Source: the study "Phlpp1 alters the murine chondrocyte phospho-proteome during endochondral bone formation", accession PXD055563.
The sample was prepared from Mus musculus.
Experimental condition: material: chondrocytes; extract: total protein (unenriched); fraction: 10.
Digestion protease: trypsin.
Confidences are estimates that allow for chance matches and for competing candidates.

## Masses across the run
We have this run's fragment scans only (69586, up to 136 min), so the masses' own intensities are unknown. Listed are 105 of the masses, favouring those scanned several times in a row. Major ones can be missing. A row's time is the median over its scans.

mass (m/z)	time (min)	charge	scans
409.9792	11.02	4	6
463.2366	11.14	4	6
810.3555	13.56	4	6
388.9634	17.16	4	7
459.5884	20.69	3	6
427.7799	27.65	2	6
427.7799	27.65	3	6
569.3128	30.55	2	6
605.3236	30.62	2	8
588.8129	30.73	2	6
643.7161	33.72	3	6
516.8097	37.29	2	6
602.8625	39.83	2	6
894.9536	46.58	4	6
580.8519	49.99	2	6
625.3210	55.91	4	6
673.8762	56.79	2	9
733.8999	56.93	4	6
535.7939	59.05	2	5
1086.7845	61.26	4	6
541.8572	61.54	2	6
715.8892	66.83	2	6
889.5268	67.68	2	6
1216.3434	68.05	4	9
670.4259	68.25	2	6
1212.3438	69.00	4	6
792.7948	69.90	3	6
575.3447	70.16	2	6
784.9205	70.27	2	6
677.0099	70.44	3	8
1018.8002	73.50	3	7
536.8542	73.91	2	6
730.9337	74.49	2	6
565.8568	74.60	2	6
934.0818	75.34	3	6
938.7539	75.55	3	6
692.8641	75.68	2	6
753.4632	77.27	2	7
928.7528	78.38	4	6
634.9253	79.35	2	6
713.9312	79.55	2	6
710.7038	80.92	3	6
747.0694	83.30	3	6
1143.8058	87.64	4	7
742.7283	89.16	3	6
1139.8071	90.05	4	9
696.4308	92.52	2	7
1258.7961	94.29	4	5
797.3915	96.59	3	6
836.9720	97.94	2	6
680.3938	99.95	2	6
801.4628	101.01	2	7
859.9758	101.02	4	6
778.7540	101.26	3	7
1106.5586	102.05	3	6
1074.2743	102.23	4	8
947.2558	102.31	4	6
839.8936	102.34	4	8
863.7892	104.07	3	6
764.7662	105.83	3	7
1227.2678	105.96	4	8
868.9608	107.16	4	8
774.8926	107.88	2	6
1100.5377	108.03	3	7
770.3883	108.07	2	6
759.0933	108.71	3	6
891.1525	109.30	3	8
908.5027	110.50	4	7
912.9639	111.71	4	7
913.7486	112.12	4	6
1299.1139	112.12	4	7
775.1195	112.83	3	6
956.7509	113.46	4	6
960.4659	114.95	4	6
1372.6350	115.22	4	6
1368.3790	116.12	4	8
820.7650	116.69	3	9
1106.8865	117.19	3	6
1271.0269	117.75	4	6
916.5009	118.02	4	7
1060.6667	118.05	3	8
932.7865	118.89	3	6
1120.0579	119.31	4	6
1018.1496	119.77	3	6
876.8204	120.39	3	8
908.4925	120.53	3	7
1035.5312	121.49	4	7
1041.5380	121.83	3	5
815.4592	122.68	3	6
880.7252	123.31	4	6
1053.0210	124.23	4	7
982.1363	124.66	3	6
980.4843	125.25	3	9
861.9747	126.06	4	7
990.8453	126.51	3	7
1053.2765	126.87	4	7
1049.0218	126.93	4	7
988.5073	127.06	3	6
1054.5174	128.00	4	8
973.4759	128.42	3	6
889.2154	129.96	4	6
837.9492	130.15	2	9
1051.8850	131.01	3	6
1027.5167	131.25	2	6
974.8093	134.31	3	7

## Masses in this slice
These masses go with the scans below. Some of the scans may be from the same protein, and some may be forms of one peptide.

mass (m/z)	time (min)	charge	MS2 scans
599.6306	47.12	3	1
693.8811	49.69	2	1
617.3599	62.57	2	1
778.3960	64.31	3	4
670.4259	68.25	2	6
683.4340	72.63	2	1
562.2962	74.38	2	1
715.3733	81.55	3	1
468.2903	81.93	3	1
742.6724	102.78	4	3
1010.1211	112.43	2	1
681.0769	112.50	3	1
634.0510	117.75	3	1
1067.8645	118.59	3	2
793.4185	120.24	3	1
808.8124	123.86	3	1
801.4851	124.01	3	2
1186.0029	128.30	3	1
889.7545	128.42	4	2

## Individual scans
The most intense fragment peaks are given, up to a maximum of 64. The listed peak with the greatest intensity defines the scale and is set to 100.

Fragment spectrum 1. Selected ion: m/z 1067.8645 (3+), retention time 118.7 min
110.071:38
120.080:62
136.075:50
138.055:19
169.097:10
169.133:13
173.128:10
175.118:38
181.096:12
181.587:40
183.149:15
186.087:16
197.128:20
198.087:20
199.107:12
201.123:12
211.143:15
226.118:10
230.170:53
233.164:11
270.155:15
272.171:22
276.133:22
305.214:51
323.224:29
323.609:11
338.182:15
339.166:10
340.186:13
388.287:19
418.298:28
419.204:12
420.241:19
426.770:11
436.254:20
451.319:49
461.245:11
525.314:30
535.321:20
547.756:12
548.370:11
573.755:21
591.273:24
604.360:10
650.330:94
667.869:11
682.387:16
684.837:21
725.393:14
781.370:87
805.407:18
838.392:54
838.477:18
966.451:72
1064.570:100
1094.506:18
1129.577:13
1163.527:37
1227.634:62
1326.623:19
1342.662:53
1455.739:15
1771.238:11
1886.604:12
Best hit: [TMTpro]-DTEMGQQSLLFQIDYPEIAEGIM[Oxidation]PR
Match confidence: 0.90
Assigned peaks:
| m/z | ion |
|---|---|
| 120.08 | imm(F) |
| 136.08 | imm(Y) |
| 175.12 | y1 |
| 272.17 | y2 |
| 305.21 | intact tag |
| 340.19 | PEI internal |
| 419.20 | y3 |
| 420.24 | b1 |
| 525.31 | y5-CH4SO |
| 650.33 | b3 |
| 725.39 | y7-CH4SO |
| 781.37 | b4 |
| 838.39 | b5 |
| 838.48 | y8-CH4SO |
| 966.45 | b6 |
| 1064.57 | y10-CH4SO |
| 1094.51 | b7 |
| 1163.53 | b8-H2O |
| 1227.63 | y11-CH4SO |
| 1342.66 | y12-CH4SO |
| 1455.74 | y13-CH4SO |

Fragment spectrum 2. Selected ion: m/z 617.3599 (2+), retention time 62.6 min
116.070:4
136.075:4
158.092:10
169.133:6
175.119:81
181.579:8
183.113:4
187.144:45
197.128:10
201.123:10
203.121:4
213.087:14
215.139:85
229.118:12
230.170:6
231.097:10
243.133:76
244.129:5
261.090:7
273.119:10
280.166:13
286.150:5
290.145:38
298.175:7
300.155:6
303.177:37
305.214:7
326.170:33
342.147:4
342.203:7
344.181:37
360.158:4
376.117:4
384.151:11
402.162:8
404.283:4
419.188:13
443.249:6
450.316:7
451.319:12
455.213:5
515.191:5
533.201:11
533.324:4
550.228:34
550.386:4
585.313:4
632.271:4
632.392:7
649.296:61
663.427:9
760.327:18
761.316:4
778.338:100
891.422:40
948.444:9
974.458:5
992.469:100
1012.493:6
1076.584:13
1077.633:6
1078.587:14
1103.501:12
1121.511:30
Best hit: [TMTpro]-VEVLADQR
Match confidence: 0.90
Assigned peaks:
| m/z | ion |
|---|---|
| 158.09 | y1-NH3 |
| 175.12 | y1 |
| 286.15 | y2-NH3 |
| 303.18 | y2 |
| 305.21 | intact tag |
| 404.28 | b1 |
| 533.32 | b2 |
| 632.39 | b3 |

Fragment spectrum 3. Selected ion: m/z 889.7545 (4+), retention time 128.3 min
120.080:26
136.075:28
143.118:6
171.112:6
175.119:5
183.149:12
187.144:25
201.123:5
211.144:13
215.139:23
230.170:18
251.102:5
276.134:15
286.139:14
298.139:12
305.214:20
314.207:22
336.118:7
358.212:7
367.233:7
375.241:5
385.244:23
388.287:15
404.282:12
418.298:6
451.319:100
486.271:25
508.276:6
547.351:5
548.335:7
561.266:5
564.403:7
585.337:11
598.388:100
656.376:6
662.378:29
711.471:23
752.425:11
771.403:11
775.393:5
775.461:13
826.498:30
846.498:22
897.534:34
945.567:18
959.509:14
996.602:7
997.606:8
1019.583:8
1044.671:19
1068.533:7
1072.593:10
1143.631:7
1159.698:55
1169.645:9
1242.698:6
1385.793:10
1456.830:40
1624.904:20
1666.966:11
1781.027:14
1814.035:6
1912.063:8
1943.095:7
Best hit: TIVAINK[TMTpro]DPEAPIFQVADYGIVADLFK[TMTpro]
Match confidence: 0.99
Assigned peaks:
| m/z | ion |
|---|---|
| 120.08 | imm(F) |
| 136.08 | imm(Y) |
| 143.12 | VA-CO internal |
| 171.11 | VA internal |
| 183.15 | PI-CO internal |
| 187.14 | a2 |
| 211.14 | PI internal |
| 215.14 | b2 |
| 276.13 | FQ internal |
| 286.14 | VAD internal |
| 298.14 | PEA internal |
| 305.21 | intact tag |
| 314.21 | b3 |
| 336.12 | DYG internal |
| 358.21 | PIF internal |
| 367.23 | b4-H2O |
| 385.24 | b4 |
| 451.32 | y1 |
| 486.27 | PIFQ internal |
| 508.28 | PEAPI internal |
| 547.35 | NK[TMTpro] internal |
| 548.34 | K[TMTpro]D internal |
| 585.34 | PIFQV internal |
| 598.39 | y2 |
| 656.38 | PIFQVA internal |
| 662.38 | NK[TMTpro]D internal |
| 711.47 | y3 |
| 775.46 | INK[TMTpro]D internal |
| 826.50 | y4 |
| 897.53 | y5 |
| 996.60 | y6 |
| 997.61 | y6 iso1 |
| 1044.67 | b7 |
| 1159.70 | b8 |
| 1385.79 | b10 |
| 1456.83 | b11 |
| 1666.97 | b13 |
| 1814.04 | b14 |

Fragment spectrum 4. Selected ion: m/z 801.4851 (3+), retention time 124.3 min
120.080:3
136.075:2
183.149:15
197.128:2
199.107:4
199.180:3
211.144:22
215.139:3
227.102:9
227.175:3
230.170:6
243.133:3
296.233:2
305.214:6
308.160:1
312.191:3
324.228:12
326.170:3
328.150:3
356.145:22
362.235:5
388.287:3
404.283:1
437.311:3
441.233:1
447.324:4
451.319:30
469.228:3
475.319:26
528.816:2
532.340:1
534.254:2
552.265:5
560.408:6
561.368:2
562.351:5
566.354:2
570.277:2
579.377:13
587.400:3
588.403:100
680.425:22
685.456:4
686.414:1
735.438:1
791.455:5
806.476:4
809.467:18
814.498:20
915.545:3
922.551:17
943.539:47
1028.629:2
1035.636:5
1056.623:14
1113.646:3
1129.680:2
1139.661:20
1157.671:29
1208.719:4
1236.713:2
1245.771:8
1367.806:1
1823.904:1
Best hit: [TMTpro]-GLLPEELTPLILETQK[TMTpro]
Match confidence: 0.99
Assigned peaks:
| m/z | ion |
|---|---|
| 183.15 | LP-CO internal |
| 197.13 | LT-H2O internal |
| 199.11 | TP internal |
| 199.18 | LL-CO internal |
| 211.14 | LP internal |
| 215.14 | LT internal |
| 227.10 | PE internal |
| 227.18 | LL internal |
| 243.13 | EL internal |
| 305.21 | intact tag |
| 312.19 | LTP internal |
| 324.23 | LLP internal |
| 356.15 | PEE internal |
| 362.24 | b1 |
| 437.31 | PLIL internal |
| 441.23 | ELTP internal |
| 447.32 | a2 |
| 451.32 | y1 |
| 469.23 | LPEE internal |
| 475.32 | b2 |
| 560.41 | a3 |
| 561.37 | y2-H2O |
| 562.35 | y2-NH3 |
| 566.35 | y7-NH3^2 |
| 570.28 | PEELT internal |
| 579.38 | y2 |
| 588.40 | b3 |
| 680.43 | y3 |
| 685.46 | b4 |
| 791.46 | y4-H2O |
| 809.47 | y4 |
| 814.50 | b5 |
| 915.55 | a6 |
| 922.55 | y5 |
| 943.54 | b6 |
| 1028.63 | a7 |
| 1035.64 | y6 |
| 1056.62 | b7 |
| 1129.68 | a8 |
| 1139.66 | b8-H2O |
| 1157.67 | b8 |
| 1236.71 | b9-H2O |
| 1245.77 | y8 |
| 1367.81 | b10 |

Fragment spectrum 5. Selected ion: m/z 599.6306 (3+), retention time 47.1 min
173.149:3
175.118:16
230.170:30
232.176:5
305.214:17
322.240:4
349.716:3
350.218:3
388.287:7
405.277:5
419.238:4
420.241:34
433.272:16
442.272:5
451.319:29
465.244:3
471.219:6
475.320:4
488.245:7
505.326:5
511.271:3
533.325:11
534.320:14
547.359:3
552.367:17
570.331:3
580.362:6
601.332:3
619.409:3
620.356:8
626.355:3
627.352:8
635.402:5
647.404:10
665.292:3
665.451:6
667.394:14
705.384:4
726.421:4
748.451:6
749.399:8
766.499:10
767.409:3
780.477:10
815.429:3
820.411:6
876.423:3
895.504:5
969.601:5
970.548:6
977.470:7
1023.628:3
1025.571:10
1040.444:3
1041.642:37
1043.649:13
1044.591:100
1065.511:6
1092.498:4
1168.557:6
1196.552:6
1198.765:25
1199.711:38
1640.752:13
Best hit: [TMTpro]-REDDTSGMLPTDR
Match confidence: 0.90
Assigned peaks:
| m/z | ion |
|---|---|
| 175.12 | y1 |
| 305.21 | intact tag |
| 471.22 | y4-NH3 |
| 488.25 | y4 |
| 601.33 | y5 |
| 705.38 | b3 |
| 820.41 | b4 |
| 876.42 | y8 |
| 977.47 | y9 |
| 1065.51 | b7 |
| 1092.50 | y10 |
| 1168.56 | a8 |
| 1196.55 | b8 |

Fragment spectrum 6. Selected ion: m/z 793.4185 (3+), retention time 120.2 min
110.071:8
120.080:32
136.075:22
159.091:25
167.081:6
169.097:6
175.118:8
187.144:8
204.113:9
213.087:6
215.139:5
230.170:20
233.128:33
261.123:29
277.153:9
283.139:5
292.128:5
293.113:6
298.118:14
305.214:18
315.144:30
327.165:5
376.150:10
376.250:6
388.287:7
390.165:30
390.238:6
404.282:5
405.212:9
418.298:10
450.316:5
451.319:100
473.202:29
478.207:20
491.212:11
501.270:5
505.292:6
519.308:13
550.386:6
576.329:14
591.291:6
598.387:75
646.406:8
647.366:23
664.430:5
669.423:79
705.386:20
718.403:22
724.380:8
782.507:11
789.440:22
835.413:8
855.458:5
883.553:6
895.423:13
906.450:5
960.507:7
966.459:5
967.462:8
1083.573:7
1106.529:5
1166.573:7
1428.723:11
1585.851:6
Best hit: WQYLLMAAEPYETIAFK[TMTpro]
Match confidence: 0.99
Assigned peaks:
| m/z | ion |
|---|---|
| 120.08 | imm(F) |
| 136.08 | imm(Y) |
| 159.09 | imm(W) |
| 187.14 | TI-CO internal |
| 215.14 | TI internal |
| 233.13 | PY-CO internal |
| 261.12 | PY internal |
| 277.15 | YL internal |
| 292.13 | QY internal |
| 293.11 | YE internal |
| 298.12 | b2-NH3 |
| 305.21 | intact tag |
| 315.14 | b2 |
| 390.17 | EPY internal |
| 390.24 | YLL internal |
| 405.21 | QYL internal |
| 451.32 | y1 |
| 478.21 | b3 |
| 491.21 | PYET internal |
| 591.29 | b4 |
| 598.39 | y2 |
| 669.42 | y3 |
| 782.51 | y4 |
| 835.41 | b6 |
| 883.55 | y5 |
| 906.45 | b7 |
| 1106.53 | b9 |

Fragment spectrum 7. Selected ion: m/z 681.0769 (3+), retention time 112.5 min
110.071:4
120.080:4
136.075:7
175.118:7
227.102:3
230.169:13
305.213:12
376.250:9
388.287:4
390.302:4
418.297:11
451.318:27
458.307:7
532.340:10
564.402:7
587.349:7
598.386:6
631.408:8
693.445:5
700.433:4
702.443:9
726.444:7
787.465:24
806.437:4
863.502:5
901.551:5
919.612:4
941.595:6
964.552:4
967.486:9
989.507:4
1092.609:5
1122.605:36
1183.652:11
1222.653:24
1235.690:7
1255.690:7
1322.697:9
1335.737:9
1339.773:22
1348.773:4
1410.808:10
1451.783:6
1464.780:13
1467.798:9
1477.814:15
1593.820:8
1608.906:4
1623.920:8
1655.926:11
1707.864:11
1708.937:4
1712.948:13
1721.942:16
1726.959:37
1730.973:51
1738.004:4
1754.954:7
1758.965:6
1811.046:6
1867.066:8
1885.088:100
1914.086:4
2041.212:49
Best hit: [TMTpro]-LNVAPVSDIIEIK[TMTpro], carrying a sodium ion in place of a proton (+21.982 Da) at an undetermined site
Match confidence: 0.90
Assigned peaks:
| m/z | ion |
|---|---|
| 305.21 | intact tag |
| 390.30 | a1 |
| 418.30 | b1 |
| 451.32 | y1 |
| 532.34 | b2 |
| 564.40 | y2 |
| 631.41 | b3 |
| 693.45 | y3 |
| 702.44 | b4 |
| 919.61 | y5 |
| 1122.61 | b8 |
| 1235.69 | b9 |
| 1339.77 | y9 |
| 1348.77 | b10 |
| 1410.81 | y10 |
| 1477.81 | b11 |
| 1623.92 | y12 |
| 2041.21 | prec |

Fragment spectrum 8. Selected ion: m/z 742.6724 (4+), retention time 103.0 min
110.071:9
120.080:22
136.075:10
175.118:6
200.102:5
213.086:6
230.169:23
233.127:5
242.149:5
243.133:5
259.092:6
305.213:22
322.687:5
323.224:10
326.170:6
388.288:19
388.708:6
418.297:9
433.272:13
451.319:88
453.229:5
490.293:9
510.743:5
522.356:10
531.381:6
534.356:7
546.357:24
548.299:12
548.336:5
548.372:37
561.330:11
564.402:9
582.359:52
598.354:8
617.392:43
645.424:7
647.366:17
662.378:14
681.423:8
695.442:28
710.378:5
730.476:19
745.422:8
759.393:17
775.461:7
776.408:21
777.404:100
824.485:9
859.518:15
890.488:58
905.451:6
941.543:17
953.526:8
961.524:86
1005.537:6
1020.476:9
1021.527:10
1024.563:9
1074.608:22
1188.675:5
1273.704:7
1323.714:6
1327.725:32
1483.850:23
Best hit: [TMTpro]-QLALETIDINK[TMTpro]DPYFM[Oxidation]K[TMTpro]
Match confidence: 0.99
Assigned peaks:
| m/z | ion |
|---|---|
| 120.08 | imm(F) |
| 136.08 | imm(Y) |
| 305.21 | intact tag |
| 433.27 | b1 |
| 451.32 | y1 |
| 534.36 | y2-CH4SO |
| 546.36 | b2 |
| 598.35 | y2 |
| 617.39 | b3 |
| 662.38 | NK[TMTpro]D internal |
| 681.42 | y3-CH4SO |
| 730.48 | b4 |
| 745.42 | y3 |
| 775.46 | DINK[TMTpro] internal |
| 859.52 | b5 |
| 941.54 | y5-CH4SO |
| 1005.54 | y5 |
| 1188.68 | b8 |
Probable second peptide in the scan: [TMTpro]-AGDVEEDASQLIFPK[TMTpro], 3+, precursor 743.08. Ions: b3 548.30, y2 548.37, b4 647.37, y3 695.44, b5 776.41, b6 905.45, b7 1020.48

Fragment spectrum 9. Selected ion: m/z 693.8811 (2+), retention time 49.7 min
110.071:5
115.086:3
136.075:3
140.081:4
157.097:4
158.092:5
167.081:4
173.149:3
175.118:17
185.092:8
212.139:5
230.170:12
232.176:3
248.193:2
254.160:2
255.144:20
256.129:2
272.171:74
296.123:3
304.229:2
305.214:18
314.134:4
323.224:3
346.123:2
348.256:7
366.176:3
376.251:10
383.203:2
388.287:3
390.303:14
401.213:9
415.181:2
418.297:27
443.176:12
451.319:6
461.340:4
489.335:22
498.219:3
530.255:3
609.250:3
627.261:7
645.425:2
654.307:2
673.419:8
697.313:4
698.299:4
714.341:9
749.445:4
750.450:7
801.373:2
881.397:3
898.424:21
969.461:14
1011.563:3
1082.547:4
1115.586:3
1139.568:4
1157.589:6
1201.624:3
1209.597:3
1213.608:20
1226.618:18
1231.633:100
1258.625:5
Best hit: [TMTpro]-LAPSPSEEPR
Match confidence: 0.99
Assigned peaks:
| m/z | ion |
|---|---|
| 157.10 | PS-CO internal |
| 158.09 | y1-NH3 |
| 167.08 | PS-H2O internal |
| 175.12 | y1 |
| 185.09 | PS internal |
| 254.16 | y2-H2O |
| 255.14 | y2-NH3 |
| 256.13 | APS internal |
| 272.17 | y2 |
| 296.12 | PSE-H2O internal |
| 305.21 | intact tag |
| 314.13 | PSE internal |
| 346.12 | SEE internal |
| 383.20 | y3-H2O |
| 390.30 | a1 |
| 401.21 | y3 |
| 418.30 | b1 |
| 443.18 | PSEE internal |
| 461.34 | a2 |
| 489.34 | b2 |
| 498.22 | PSPSE internal |
| 530.26 | y4 |
| 627.26 | PSPSEE internal |
| 645.43 | a4 |
| 673.42 | b4 |
| 697.31 | y6-NH3 |
| 714.34 | y6 |
| 801.37 | y7 |
| 881.40 | y8-NH3 |
| 898.42 | y8 |
| 969.46 | y9 |
| 1115.59 | b8 |

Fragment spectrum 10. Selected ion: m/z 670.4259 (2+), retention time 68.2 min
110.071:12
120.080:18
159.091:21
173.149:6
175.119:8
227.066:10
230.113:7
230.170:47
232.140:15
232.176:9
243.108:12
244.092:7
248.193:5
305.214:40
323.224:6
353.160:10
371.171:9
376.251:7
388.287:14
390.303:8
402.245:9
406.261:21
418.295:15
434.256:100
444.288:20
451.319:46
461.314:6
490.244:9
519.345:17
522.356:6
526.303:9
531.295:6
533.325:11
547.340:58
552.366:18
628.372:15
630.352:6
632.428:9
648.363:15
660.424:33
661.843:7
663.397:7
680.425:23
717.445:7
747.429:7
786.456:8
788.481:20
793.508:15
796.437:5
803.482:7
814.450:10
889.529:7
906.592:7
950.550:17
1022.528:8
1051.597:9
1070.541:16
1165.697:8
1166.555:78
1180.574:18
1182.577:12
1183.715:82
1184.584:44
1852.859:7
Best hit: [TMTpro]-ELLSAAK[TMTpro]
Match confidence: 0.95
Assigned peaks:
| m/z | ion |
|---|---|
| 230.11 | SAA internal |
| 305.21 | intact tag |
| 406.26 | a1 |
| 434.26 | b1 |
| 451.32 | y1 |
| 519.35 | a2 |
| 522.36 | y2 |
| 547.34 | b2 |
| 632.43 | a3 |
| 660.42 | b3 |
| 663.40 | y4-NH3 |
| 680.43 | y4 |
| 793.51 | y5 |
| 889.53 | b6 |
| 906.59 | y6 |

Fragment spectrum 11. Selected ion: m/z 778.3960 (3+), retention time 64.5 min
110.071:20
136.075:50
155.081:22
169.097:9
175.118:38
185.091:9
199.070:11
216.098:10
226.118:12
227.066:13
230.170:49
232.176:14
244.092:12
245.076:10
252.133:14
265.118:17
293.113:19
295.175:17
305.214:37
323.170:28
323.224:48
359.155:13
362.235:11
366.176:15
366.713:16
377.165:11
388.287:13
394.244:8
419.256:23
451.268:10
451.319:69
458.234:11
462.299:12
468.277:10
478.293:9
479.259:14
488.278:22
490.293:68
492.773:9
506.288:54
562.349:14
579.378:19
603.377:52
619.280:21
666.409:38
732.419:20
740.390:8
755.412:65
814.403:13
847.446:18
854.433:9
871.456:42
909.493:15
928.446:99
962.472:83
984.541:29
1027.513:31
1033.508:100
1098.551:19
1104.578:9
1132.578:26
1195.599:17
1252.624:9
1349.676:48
Best hit: [TMTpro]-GQLEDDAVYEDQSQK[TMTpro]
Match confidence: 0.99
Assigned peaks:
| m/z | ion |
|---|---|
| 136.08 | imm(Y) |
| 305.21 | intact tag |
| 362.24 | b1 |
| 451.32 | y1 |
| 462.30 | a2 |
| 490.29 | b2 |
| 562.35 | y2-NH3 |
| 579.38 | y2 |
| 603.38 | b3 |
| 666.41 | y3 |
| 732.42 | b4 |
| 847.45 | b5 |
| 909.49 | y5 |
| 962.47 | b6 |
| 1033.51 | b7 |
| 1104.58 | a8 |
| 1132.58 | b8 |

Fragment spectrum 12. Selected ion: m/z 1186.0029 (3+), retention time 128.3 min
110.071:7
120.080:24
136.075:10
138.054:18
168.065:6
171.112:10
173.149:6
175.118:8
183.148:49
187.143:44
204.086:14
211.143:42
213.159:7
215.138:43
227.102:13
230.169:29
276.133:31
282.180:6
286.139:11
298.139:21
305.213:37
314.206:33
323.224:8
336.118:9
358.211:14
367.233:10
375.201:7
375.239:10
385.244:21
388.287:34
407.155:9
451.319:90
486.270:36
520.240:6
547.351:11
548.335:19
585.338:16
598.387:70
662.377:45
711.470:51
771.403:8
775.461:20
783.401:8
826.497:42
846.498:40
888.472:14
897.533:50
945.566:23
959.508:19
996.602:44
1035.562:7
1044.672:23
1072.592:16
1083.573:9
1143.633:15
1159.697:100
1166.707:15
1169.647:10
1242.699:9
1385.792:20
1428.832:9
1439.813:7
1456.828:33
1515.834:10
The same neutral mass as scan 3, in a different charge state and at about the same time. Recurring here: scan 3's b10, b11, y1, y2, y3, y4, y5 and y6.
Best hit: TIVAINK[TMTpro]DPEAPIFQVADYGIVADLFK[TMTpro]
Match confidence: 0.99
Assigned peaks:
| m/z | ion |
|---|---|
| 120.08 | imm(F) |
| 136.08 | imm(Y) |
| 171.11 | VA internal |
| 183.15 | PI-CO internal |
| 187.14 | a2 |
| 211.14 | PI internal |
| 213.16 | IV internal |
| 215.14 | b2 |
| 227.10 | PE internal |
| 276.13 | FQ internal |
| 282.18 | API internal |
| 286.14 | VAD internal |
| 298.14 | PEA internal |
| 305.21 | intact tag |
| 314.21 | b3 |
| 336.12 | DYG internal |
| 358.21 | PIF internal |
| 367.23 | b4-H2O |
| 375.20 | FQV internal |
| 385.24 | b4 |
| 407.16 | ADYG internal |
| 451.32 | y1 |
| 486.27 | PIFQ internal |
| 547.35 | NK[TMTpro] internal |
| 548.34 | K[TMTpro]D internal |
| 585.34 | PIFQV internal |
| 598.39 | y2 |
| 662.38 | NK[TMTpro]D internal |
| 711.47 | y3 |
| 775.46 | INK[TMTpro]D internal |
| 826.50 | y4 |
| 897.53 | y5 |
| 996.60 | y6 |
| 1044.67 | b7 |
| 1159.70 | b8 |
| 1166.71 | y8 |
| 1385.79 | b10 |
| 1428.83 | a11 |
| 1439.81 | b11-NH3 |
| 1456.83 | b11 |
| 1515.83 | y11 |

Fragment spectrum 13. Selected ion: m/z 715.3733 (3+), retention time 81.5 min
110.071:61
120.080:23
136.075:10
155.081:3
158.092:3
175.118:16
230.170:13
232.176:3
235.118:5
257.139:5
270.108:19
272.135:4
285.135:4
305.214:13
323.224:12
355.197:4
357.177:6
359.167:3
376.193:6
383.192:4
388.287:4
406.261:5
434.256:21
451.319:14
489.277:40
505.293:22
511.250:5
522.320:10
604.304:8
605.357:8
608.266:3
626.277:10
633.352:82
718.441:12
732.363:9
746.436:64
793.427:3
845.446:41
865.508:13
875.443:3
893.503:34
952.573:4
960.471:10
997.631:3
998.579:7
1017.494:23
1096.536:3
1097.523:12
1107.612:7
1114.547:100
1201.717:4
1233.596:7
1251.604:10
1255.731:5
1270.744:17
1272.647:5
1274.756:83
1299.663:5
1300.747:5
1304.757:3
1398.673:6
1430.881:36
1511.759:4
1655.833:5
Best hit: [TMTpro]-EAQLFHPGDLQDLSNR
Match confidence: 0.99
Assigned peaks:
| m/z | ion |
|---|---|
| 110.07 | imm(H) |
| 120.08 | imm(F) |
| 155.08 | PG internal |
| 158.09 | y1-NH3 |
| 175.12 | y1 |
| 235.12 | HP internal |
| 257.14 | FH-CO internal |
| 270.11 | PGD internal |
| 272.14 | y2-NH3 |
| 285.14 | FH internal |
| 305.21 | intact tag |
| 357.18 | DLQ internal |
| 359.17 | y3-NH3 |
| 376.19 | y3 |
| 383.19 | PGDL internal |
| 406.26 | a1 |
| 434.26 | b1 |
| 489.28 | y4 |
| 505.29 | b2 |
| 511.25 | PGDLQ internal |
| 604.30 | y5 |
| 605.36 | a3 |
| 626.28 | PGDLQD internal |
| 633.35 | b3 |
| 718.44 | a4 |
| 732.36 | y6 |
| 746.44 | b4 |
| 845.45 | y7 |
| 865.51 | a5 |
| 893.50 | b5 |
| 960.47 | y8 |
| 1017.49 | y9 |
| 1096.54 | y10-H2O |
| 1097.52 | y10-NH3 |
| 1114.55 | y10 |
| 1233.60 | y11-H2O |
| 1251.60 | y11 |
| 1299.66 | b9 |
| 1398.67 | y12 |
| 1511.76 | y13 |
| 1655.83 | b12 |

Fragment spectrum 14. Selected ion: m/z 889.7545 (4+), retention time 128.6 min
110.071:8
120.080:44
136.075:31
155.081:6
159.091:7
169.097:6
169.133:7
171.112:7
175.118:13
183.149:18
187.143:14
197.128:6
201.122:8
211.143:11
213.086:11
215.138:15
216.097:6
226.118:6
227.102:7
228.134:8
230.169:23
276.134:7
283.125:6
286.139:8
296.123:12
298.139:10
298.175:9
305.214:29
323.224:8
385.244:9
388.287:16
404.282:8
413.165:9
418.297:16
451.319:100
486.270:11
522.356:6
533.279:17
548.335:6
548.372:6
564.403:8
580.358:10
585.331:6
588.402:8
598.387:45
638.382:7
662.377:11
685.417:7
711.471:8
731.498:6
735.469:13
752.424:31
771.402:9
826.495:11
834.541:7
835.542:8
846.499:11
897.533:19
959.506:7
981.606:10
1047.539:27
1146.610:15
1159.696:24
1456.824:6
The same precursor as scan 3 and at about the same time. The peaks in common include scan 3's b4, b8, b11, y1, y2, y3, y4 and y5.
Best hit: TIVAINK[TMTpro]DPEAPIFQVADYGIVADLFK[TMTpro]
Match confidence: 0.90
Assigned peaks:
| m/z | ion |
|---|---|
| 120.08 | imm(F) |
| 136.08 | imm(Y) |
| 187.14 | a2 |
| 197.13 | b2-H2O |
| 215.14 | b2 |
| 286.14 | VAD internal |
| 298.14 | PEA internal |
| 305.21 | intact tag |
| 385.24 | b4 |
| 413.17 | DPEA internal |
| 451.32 | y1 |
| 486.27 | PIFQ internal |
| 580.36 | b8^2 |
| 598.39 | y2 |
| 662.38 | NK[TMTpro]D internal |
| 711.47 | y3 |
| 826.50 | y4 |
| 897.53 | y5 |
| 1159.70 | b8 |
| 1456.82 | b11 |

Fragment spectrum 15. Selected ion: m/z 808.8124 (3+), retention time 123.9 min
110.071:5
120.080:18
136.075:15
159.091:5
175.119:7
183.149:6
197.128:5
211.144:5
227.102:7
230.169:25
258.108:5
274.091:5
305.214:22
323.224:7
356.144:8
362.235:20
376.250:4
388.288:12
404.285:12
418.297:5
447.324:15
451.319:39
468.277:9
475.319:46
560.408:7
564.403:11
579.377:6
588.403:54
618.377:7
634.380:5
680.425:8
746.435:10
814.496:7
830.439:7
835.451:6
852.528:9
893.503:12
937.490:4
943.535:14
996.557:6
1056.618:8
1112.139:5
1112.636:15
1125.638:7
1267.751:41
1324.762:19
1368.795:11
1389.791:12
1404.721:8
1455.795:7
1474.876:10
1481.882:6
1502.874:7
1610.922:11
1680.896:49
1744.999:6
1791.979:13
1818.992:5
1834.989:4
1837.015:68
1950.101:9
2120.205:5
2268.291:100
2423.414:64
Best hit: not identified

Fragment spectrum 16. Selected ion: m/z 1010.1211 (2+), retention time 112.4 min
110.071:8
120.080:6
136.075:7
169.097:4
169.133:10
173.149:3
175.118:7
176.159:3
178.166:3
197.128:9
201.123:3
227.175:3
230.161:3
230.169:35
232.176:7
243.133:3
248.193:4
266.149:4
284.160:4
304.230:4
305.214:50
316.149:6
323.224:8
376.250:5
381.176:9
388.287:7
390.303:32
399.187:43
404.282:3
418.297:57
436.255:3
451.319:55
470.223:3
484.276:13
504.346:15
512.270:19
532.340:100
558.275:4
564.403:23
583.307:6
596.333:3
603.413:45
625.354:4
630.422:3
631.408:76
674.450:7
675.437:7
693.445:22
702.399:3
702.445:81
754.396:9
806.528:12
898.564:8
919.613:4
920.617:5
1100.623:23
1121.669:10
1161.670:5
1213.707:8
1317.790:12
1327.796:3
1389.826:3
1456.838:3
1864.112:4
Relative to scan 7, this peptide measures about 21.98 Da lighter. The peaks in common include that scan's b1, b2, b3, b4, y1, y2, y3 and y5. Moved by the same mass: scan 7's b8 to 1100.62, b9 to 1213.71, y9 to 1317.79.
Best hit: [TMTpro]-LNVAPVSDIIEIK[TMTpro]
Match confidence: 0.99
Assigned peaks:
| m/z | ion |
|---|---|
| 169.10 | AP internal |
| 169.13 | PV-CO internal |
| 197.13 | PV internal |
| 227.18 | II internal |
| 243.13 | IE internal |
| 266.15 | PVS-H2O internal |
| 284.16 | PVS internal |
| 305.21 | intact tag |
| 316.15 | SDI internal |
| 390.30 | a1 |
| 399.19 | PVSD internal |
| 418.30 | b1 |
| 451.32 | y1 |
| 504.35 | a2 |
| 512.27 | PVSDI internal |
| 532.34 | b2 |
| 564.40 | y2 |
| 603.41 | a3 |
| 625.35 | PVSDII internal |
| 631.41 | b3 |
| 674.45 | a4 |
| 675.44 | y3-H2O |
| 693.45 | y3 |
| 702.45 | b4 |
| 806.53 | y4 |
| 898.56 | b6 |
| 919.61 | y5 |
| 1100.62 | b8 |
| 1121.67 | y7 |
| 1213.71 | b9 |
| 1317.79 | y9 |

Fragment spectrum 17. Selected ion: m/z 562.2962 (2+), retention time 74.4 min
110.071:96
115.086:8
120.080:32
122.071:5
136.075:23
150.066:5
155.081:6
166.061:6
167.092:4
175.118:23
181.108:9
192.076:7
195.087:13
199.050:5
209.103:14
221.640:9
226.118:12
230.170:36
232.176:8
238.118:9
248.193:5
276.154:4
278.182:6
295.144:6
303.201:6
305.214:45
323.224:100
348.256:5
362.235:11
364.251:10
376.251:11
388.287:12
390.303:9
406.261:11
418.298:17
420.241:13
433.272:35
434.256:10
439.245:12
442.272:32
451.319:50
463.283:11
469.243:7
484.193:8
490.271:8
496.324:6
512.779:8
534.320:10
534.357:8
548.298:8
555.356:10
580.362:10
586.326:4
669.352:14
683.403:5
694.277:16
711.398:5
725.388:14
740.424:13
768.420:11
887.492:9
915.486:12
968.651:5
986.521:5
Best hit: no confident match

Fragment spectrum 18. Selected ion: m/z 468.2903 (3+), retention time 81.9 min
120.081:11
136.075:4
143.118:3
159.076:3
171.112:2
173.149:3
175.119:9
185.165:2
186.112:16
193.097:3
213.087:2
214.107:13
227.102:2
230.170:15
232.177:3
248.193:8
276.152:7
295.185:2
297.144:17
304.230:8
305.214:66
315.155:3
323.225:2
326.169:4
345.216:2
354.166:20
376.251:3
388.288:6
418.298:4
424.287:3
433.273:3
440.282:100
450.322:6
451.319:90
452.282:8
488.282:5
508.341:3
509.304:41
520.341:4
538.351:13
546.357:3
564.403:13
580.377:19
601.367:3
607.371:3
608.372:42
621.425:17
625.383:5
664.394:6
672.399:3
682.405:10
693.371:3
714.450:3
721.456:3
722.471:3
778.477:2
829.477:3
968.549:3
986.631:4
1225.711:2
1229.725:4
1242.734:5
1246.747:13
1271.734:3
Best hit: [TMTpro]-FGVLGSSK[TMTpro]
Match confidence: 0.99
Assigned peaks:
| m/z | ion |
|---|---|
| 120.08 | imm(F) |
| 305.21 | intact tag |
| 424.29 | a1 |
| 451.32 | y1 |
| 452.28 | b1 |
| 509.30 | b2 |
| 520.34 | y2-H2O |
| 538.35 | y2 |
| 580.38 | a3 |
| 607.37 | y3-H2O |
| 608.37 | b3 |
| 625.38 | y3 |
| 664.39 | y4-H2O |
| 682.41 | y4 |
| 721.46 | b4 |
| 778.48 | b5 |

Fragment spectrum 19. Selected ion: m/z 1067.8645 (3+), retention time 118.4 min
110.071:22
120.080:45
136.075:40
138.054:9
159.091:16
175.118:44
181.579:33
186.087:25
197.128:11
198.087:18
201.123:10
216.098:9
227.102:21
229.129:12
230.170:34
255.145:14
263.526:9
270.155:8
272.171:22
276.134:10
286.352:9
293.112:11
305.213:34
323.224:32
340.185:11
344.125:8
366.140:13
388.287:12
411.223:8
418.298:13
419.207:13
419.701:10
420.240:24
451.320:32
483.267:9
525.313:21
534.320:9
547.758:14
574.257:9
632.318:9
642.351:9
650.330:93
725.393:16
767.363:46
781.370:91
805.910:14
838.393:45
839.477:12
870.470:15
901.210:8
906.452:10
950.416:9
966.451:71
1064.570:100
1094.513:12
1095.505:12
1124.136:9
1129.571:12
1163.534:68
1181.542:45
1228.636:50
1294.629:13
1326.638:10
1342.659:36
The same precursor as scan 1 and at about the same time. Shared peaks include that scan's b3, b4, b5, b6, b7, y1, y2 and y3.
Best hit: [TMTpro]-DTEMGQQSLLFQIDYPEIAEGIM[Oxidation]PR
Match confidence: 0.90
Assigned peaks:
| m/z | ion |
|---|---|
| 120.08 | imm(F) |
| 136.08 | imm(Y) |
| 175.12 | y1 |
| 186.09 | GQ internal |
| 198.09 | QS-H2O internal |
| 201.12 | SL internal |
| 216.10 | QS internal |
| 227.10 | PE internal |
| 255.15 | y2-NH3 |
| 272.17 | y2 |
| 276.13 | FQ internal |
| 305.21 | intact tag |
| 340.19 | PEI internal |
| 411.22 | PEIA internal |
| 419.21 | y3 |
| 420.24 | b1 |
| 525.31 | y5-CH4SO |
| 632.32 | b3-H2O |
| 650.33 | b3 |
| 725.39 | y7-CH4SO |
| 781.37 | b4 |
| 838.39 | b5 |
| 966.45 | b6 |
| 1064.57 | y10-CH4SO |
| 1094.51 | b7 |
| 1163.53 | b8-H2O |
| 1181.54 | b8 |
| 1294.63 | b9 |
| 1342.66 | y12-CH4SO |

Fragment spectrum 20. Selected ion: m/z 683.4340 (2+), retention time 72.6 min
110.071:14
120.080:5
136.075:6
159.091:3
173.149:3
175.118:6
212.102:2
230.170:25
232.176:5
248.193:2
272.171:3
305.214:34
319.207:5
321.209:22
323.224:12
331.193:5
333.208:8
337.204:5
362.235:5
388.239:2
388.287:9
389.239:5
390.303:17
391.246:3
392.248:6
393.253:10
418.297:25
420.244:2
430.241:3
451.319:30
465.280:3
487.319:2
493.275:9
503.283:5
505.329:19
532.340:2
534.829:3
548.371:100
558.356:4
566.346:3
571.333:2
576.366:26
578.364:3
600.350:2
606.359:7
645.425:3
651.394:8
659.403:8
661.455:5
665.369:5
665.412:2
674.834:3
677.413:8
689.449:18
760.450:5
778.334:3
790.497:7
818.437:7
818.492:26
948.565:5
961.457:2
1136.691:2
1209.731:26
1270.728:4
Best hit: [TMTpro]-ISAIEPK[TMTpro]
Match confidence: 0.99
Assigned peaks:
| m/z | ion |
|---|---|
| 305.21 | intact tag |
| 390.30 | a1 |
| 418.30 | b1 |
| 451.32 | y1 |
| 487.32 | b2-H2O |
| 505.33 | b2 |
| 548.37 | y2 |
| 558.36 | b3-H2O |
| 576.37 | b3 |
| 659.40 | y3-H2O |
| 661.46 | a4 |
| 677.41 | y3 |
| 689.45 | b4 |
| 790.50 | y4 |
| 818.49 | b5 |
| 948.57 | y6 |

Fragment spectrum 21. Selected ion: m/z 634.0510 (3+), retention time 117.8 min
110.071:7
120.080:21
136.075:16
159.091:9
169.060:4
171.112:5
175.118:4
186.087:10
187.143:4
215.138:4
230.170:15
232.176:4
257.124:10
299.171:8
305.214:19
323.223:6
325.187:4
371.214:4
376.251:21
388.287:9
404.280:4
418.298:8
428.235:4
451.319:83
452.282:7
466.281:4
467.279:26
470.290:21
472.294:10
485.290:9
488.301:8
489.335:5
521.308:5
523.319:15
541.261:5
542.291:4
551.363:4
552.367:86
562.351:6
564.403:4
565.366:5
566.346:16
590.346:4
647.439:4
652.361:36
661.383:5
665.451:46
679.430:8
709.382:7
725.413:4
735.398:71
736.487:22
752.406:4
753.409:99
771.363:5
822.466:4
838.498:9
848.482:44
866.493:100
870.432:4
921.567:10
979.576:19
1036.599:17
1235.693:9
Best hit: [TMTpro]-AFETLLGQALTK[TMTpro]
Match confidence: 0.99
Assigned peaks:
| m/z | ion |
|---|---|
| 120.08 | imm(F) |
| 171.11 | LG internal |
| 186.09 | GQ internal |
| 187.14 | TL-CO internal |
| 215.14 | TL internal |
| 257.12 | GQA internal |
| 299.17 | LGQ internal |
| 305.21 | intact tag |
| 376.25 | b1 |
| 451.32 | y1 |
| 452.28 | y6-H2O^2 |
| 523.32 | b2 |
| 552.37 | y2 |
| 565.37 | y8-H2O^2 |
| 647.44 | y3-H2O |
| 652.36 | b3 |
| 665.45 | y3 |
| 725.41 | a4 |
| 735.40 | b4-H2O |
| 736.49 | y4 |
| 753.41 | b4 |
| 838.50 | a5 |
| 848.48 | b5-H2O |
| 866.49 | b5 |
| 921.57 | y6 |
| 979.58 | b6 |
| 1036.60 | b7 |
| 1235.69 | b9 |

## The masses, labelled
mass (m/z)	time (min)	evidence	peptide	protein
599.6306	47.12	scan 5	[TMTpro]-REDDTSGMLPTDR	Lmo7
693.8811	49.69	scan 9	[TMTpro]-LAPSPSEEPR	Lmo7
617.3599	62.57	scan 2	[TMTpro]-VEVLADQR	Ccdc8
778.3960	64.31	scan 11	[TMTpro]-GQLEDDAVYEDQSQK[TMTpro]	Lmo7
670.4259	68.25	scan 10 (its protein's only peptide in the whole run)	[TMTpro]-ELLSAAK[TMTpro]	Abtb3 (rests on one peptide)
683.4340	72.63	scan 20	[TMTpro]-ISAIEPK[TMTpro]	Lmo7
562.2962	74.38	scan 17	unknown	-
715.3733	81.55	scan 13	[TMTpro]-EAQLFHPGDLQDLSNR	Lmo7
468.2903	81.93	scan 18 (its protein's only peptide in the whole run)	[TMTpro]-FGVLGSSK[TMTpro]	Agpat3 (rests on one peptide)
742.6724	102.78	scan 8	[TMTpro]-QLALETIDINK[TMTpro]DPYFM[Oxidation]K[TMTpro]	Sf3a2
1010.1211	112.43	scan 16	[TMTpro]-LNVAPVSDIIEIK[TMTpro]	Etfa
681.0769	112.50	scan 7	[TMTpro]-LNVAPVSDIIEIK[TMTpro] + a sodium ion in place of a proton (+21.982 Da) (site open)	Etfa
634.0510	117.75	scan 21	[TMTpro]-AFETLLGQALTK[TMTpro]	Lmo7
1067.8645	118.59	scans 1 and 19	[TMTpro]-DTEMGQQSLLFQIDYPEIAEGIM[Oxidation]PR	Sf3a2
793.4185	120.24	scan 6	WQYLLMAAEPYETIAFK[TMTpro]	Sf3a2
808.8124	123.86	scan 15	unknown	-
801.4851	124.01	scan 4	[TMTpro]-GLLPEELTPLILETQK[TMTpro]	Etfa
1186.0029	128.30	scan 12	TIVAINK[TMTpro]DPEAPIFQVADYGIVADLFK[TMTpro]	Etfa
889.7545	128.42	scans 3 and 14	TIVAINK[TMTpro]DPEAPIFQVADYGIVADLFK[TMTpro]	Etfa

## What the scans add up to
- Scans 1, 6, 8 and 19: 3 peptides of Splicing factor 3A subunit 2 (Sf3a2, Q62203). These scans cover residues 32-48, 124-148 and 166-182 of its 475 residues.
- Scans 3, 4, 7, 12, 14 and 16: 3 peptides of Electron transfer flavoprotein subunit alpha, mitochondrial (Etfa, Q99LC5). These scans cover residues 86-101, 127-139 and 295-321 of its 333 residues.
- Scans 5, 9, 11, 13, 20 and 21: 6 peptides of LIM domain only 7 (Lmo7, A0AAQ4VMW3). These scans cover residues 87-102, 143-154, 247-253, 819-828, 1331-1345 and 1443-1455 of its 1713 residues.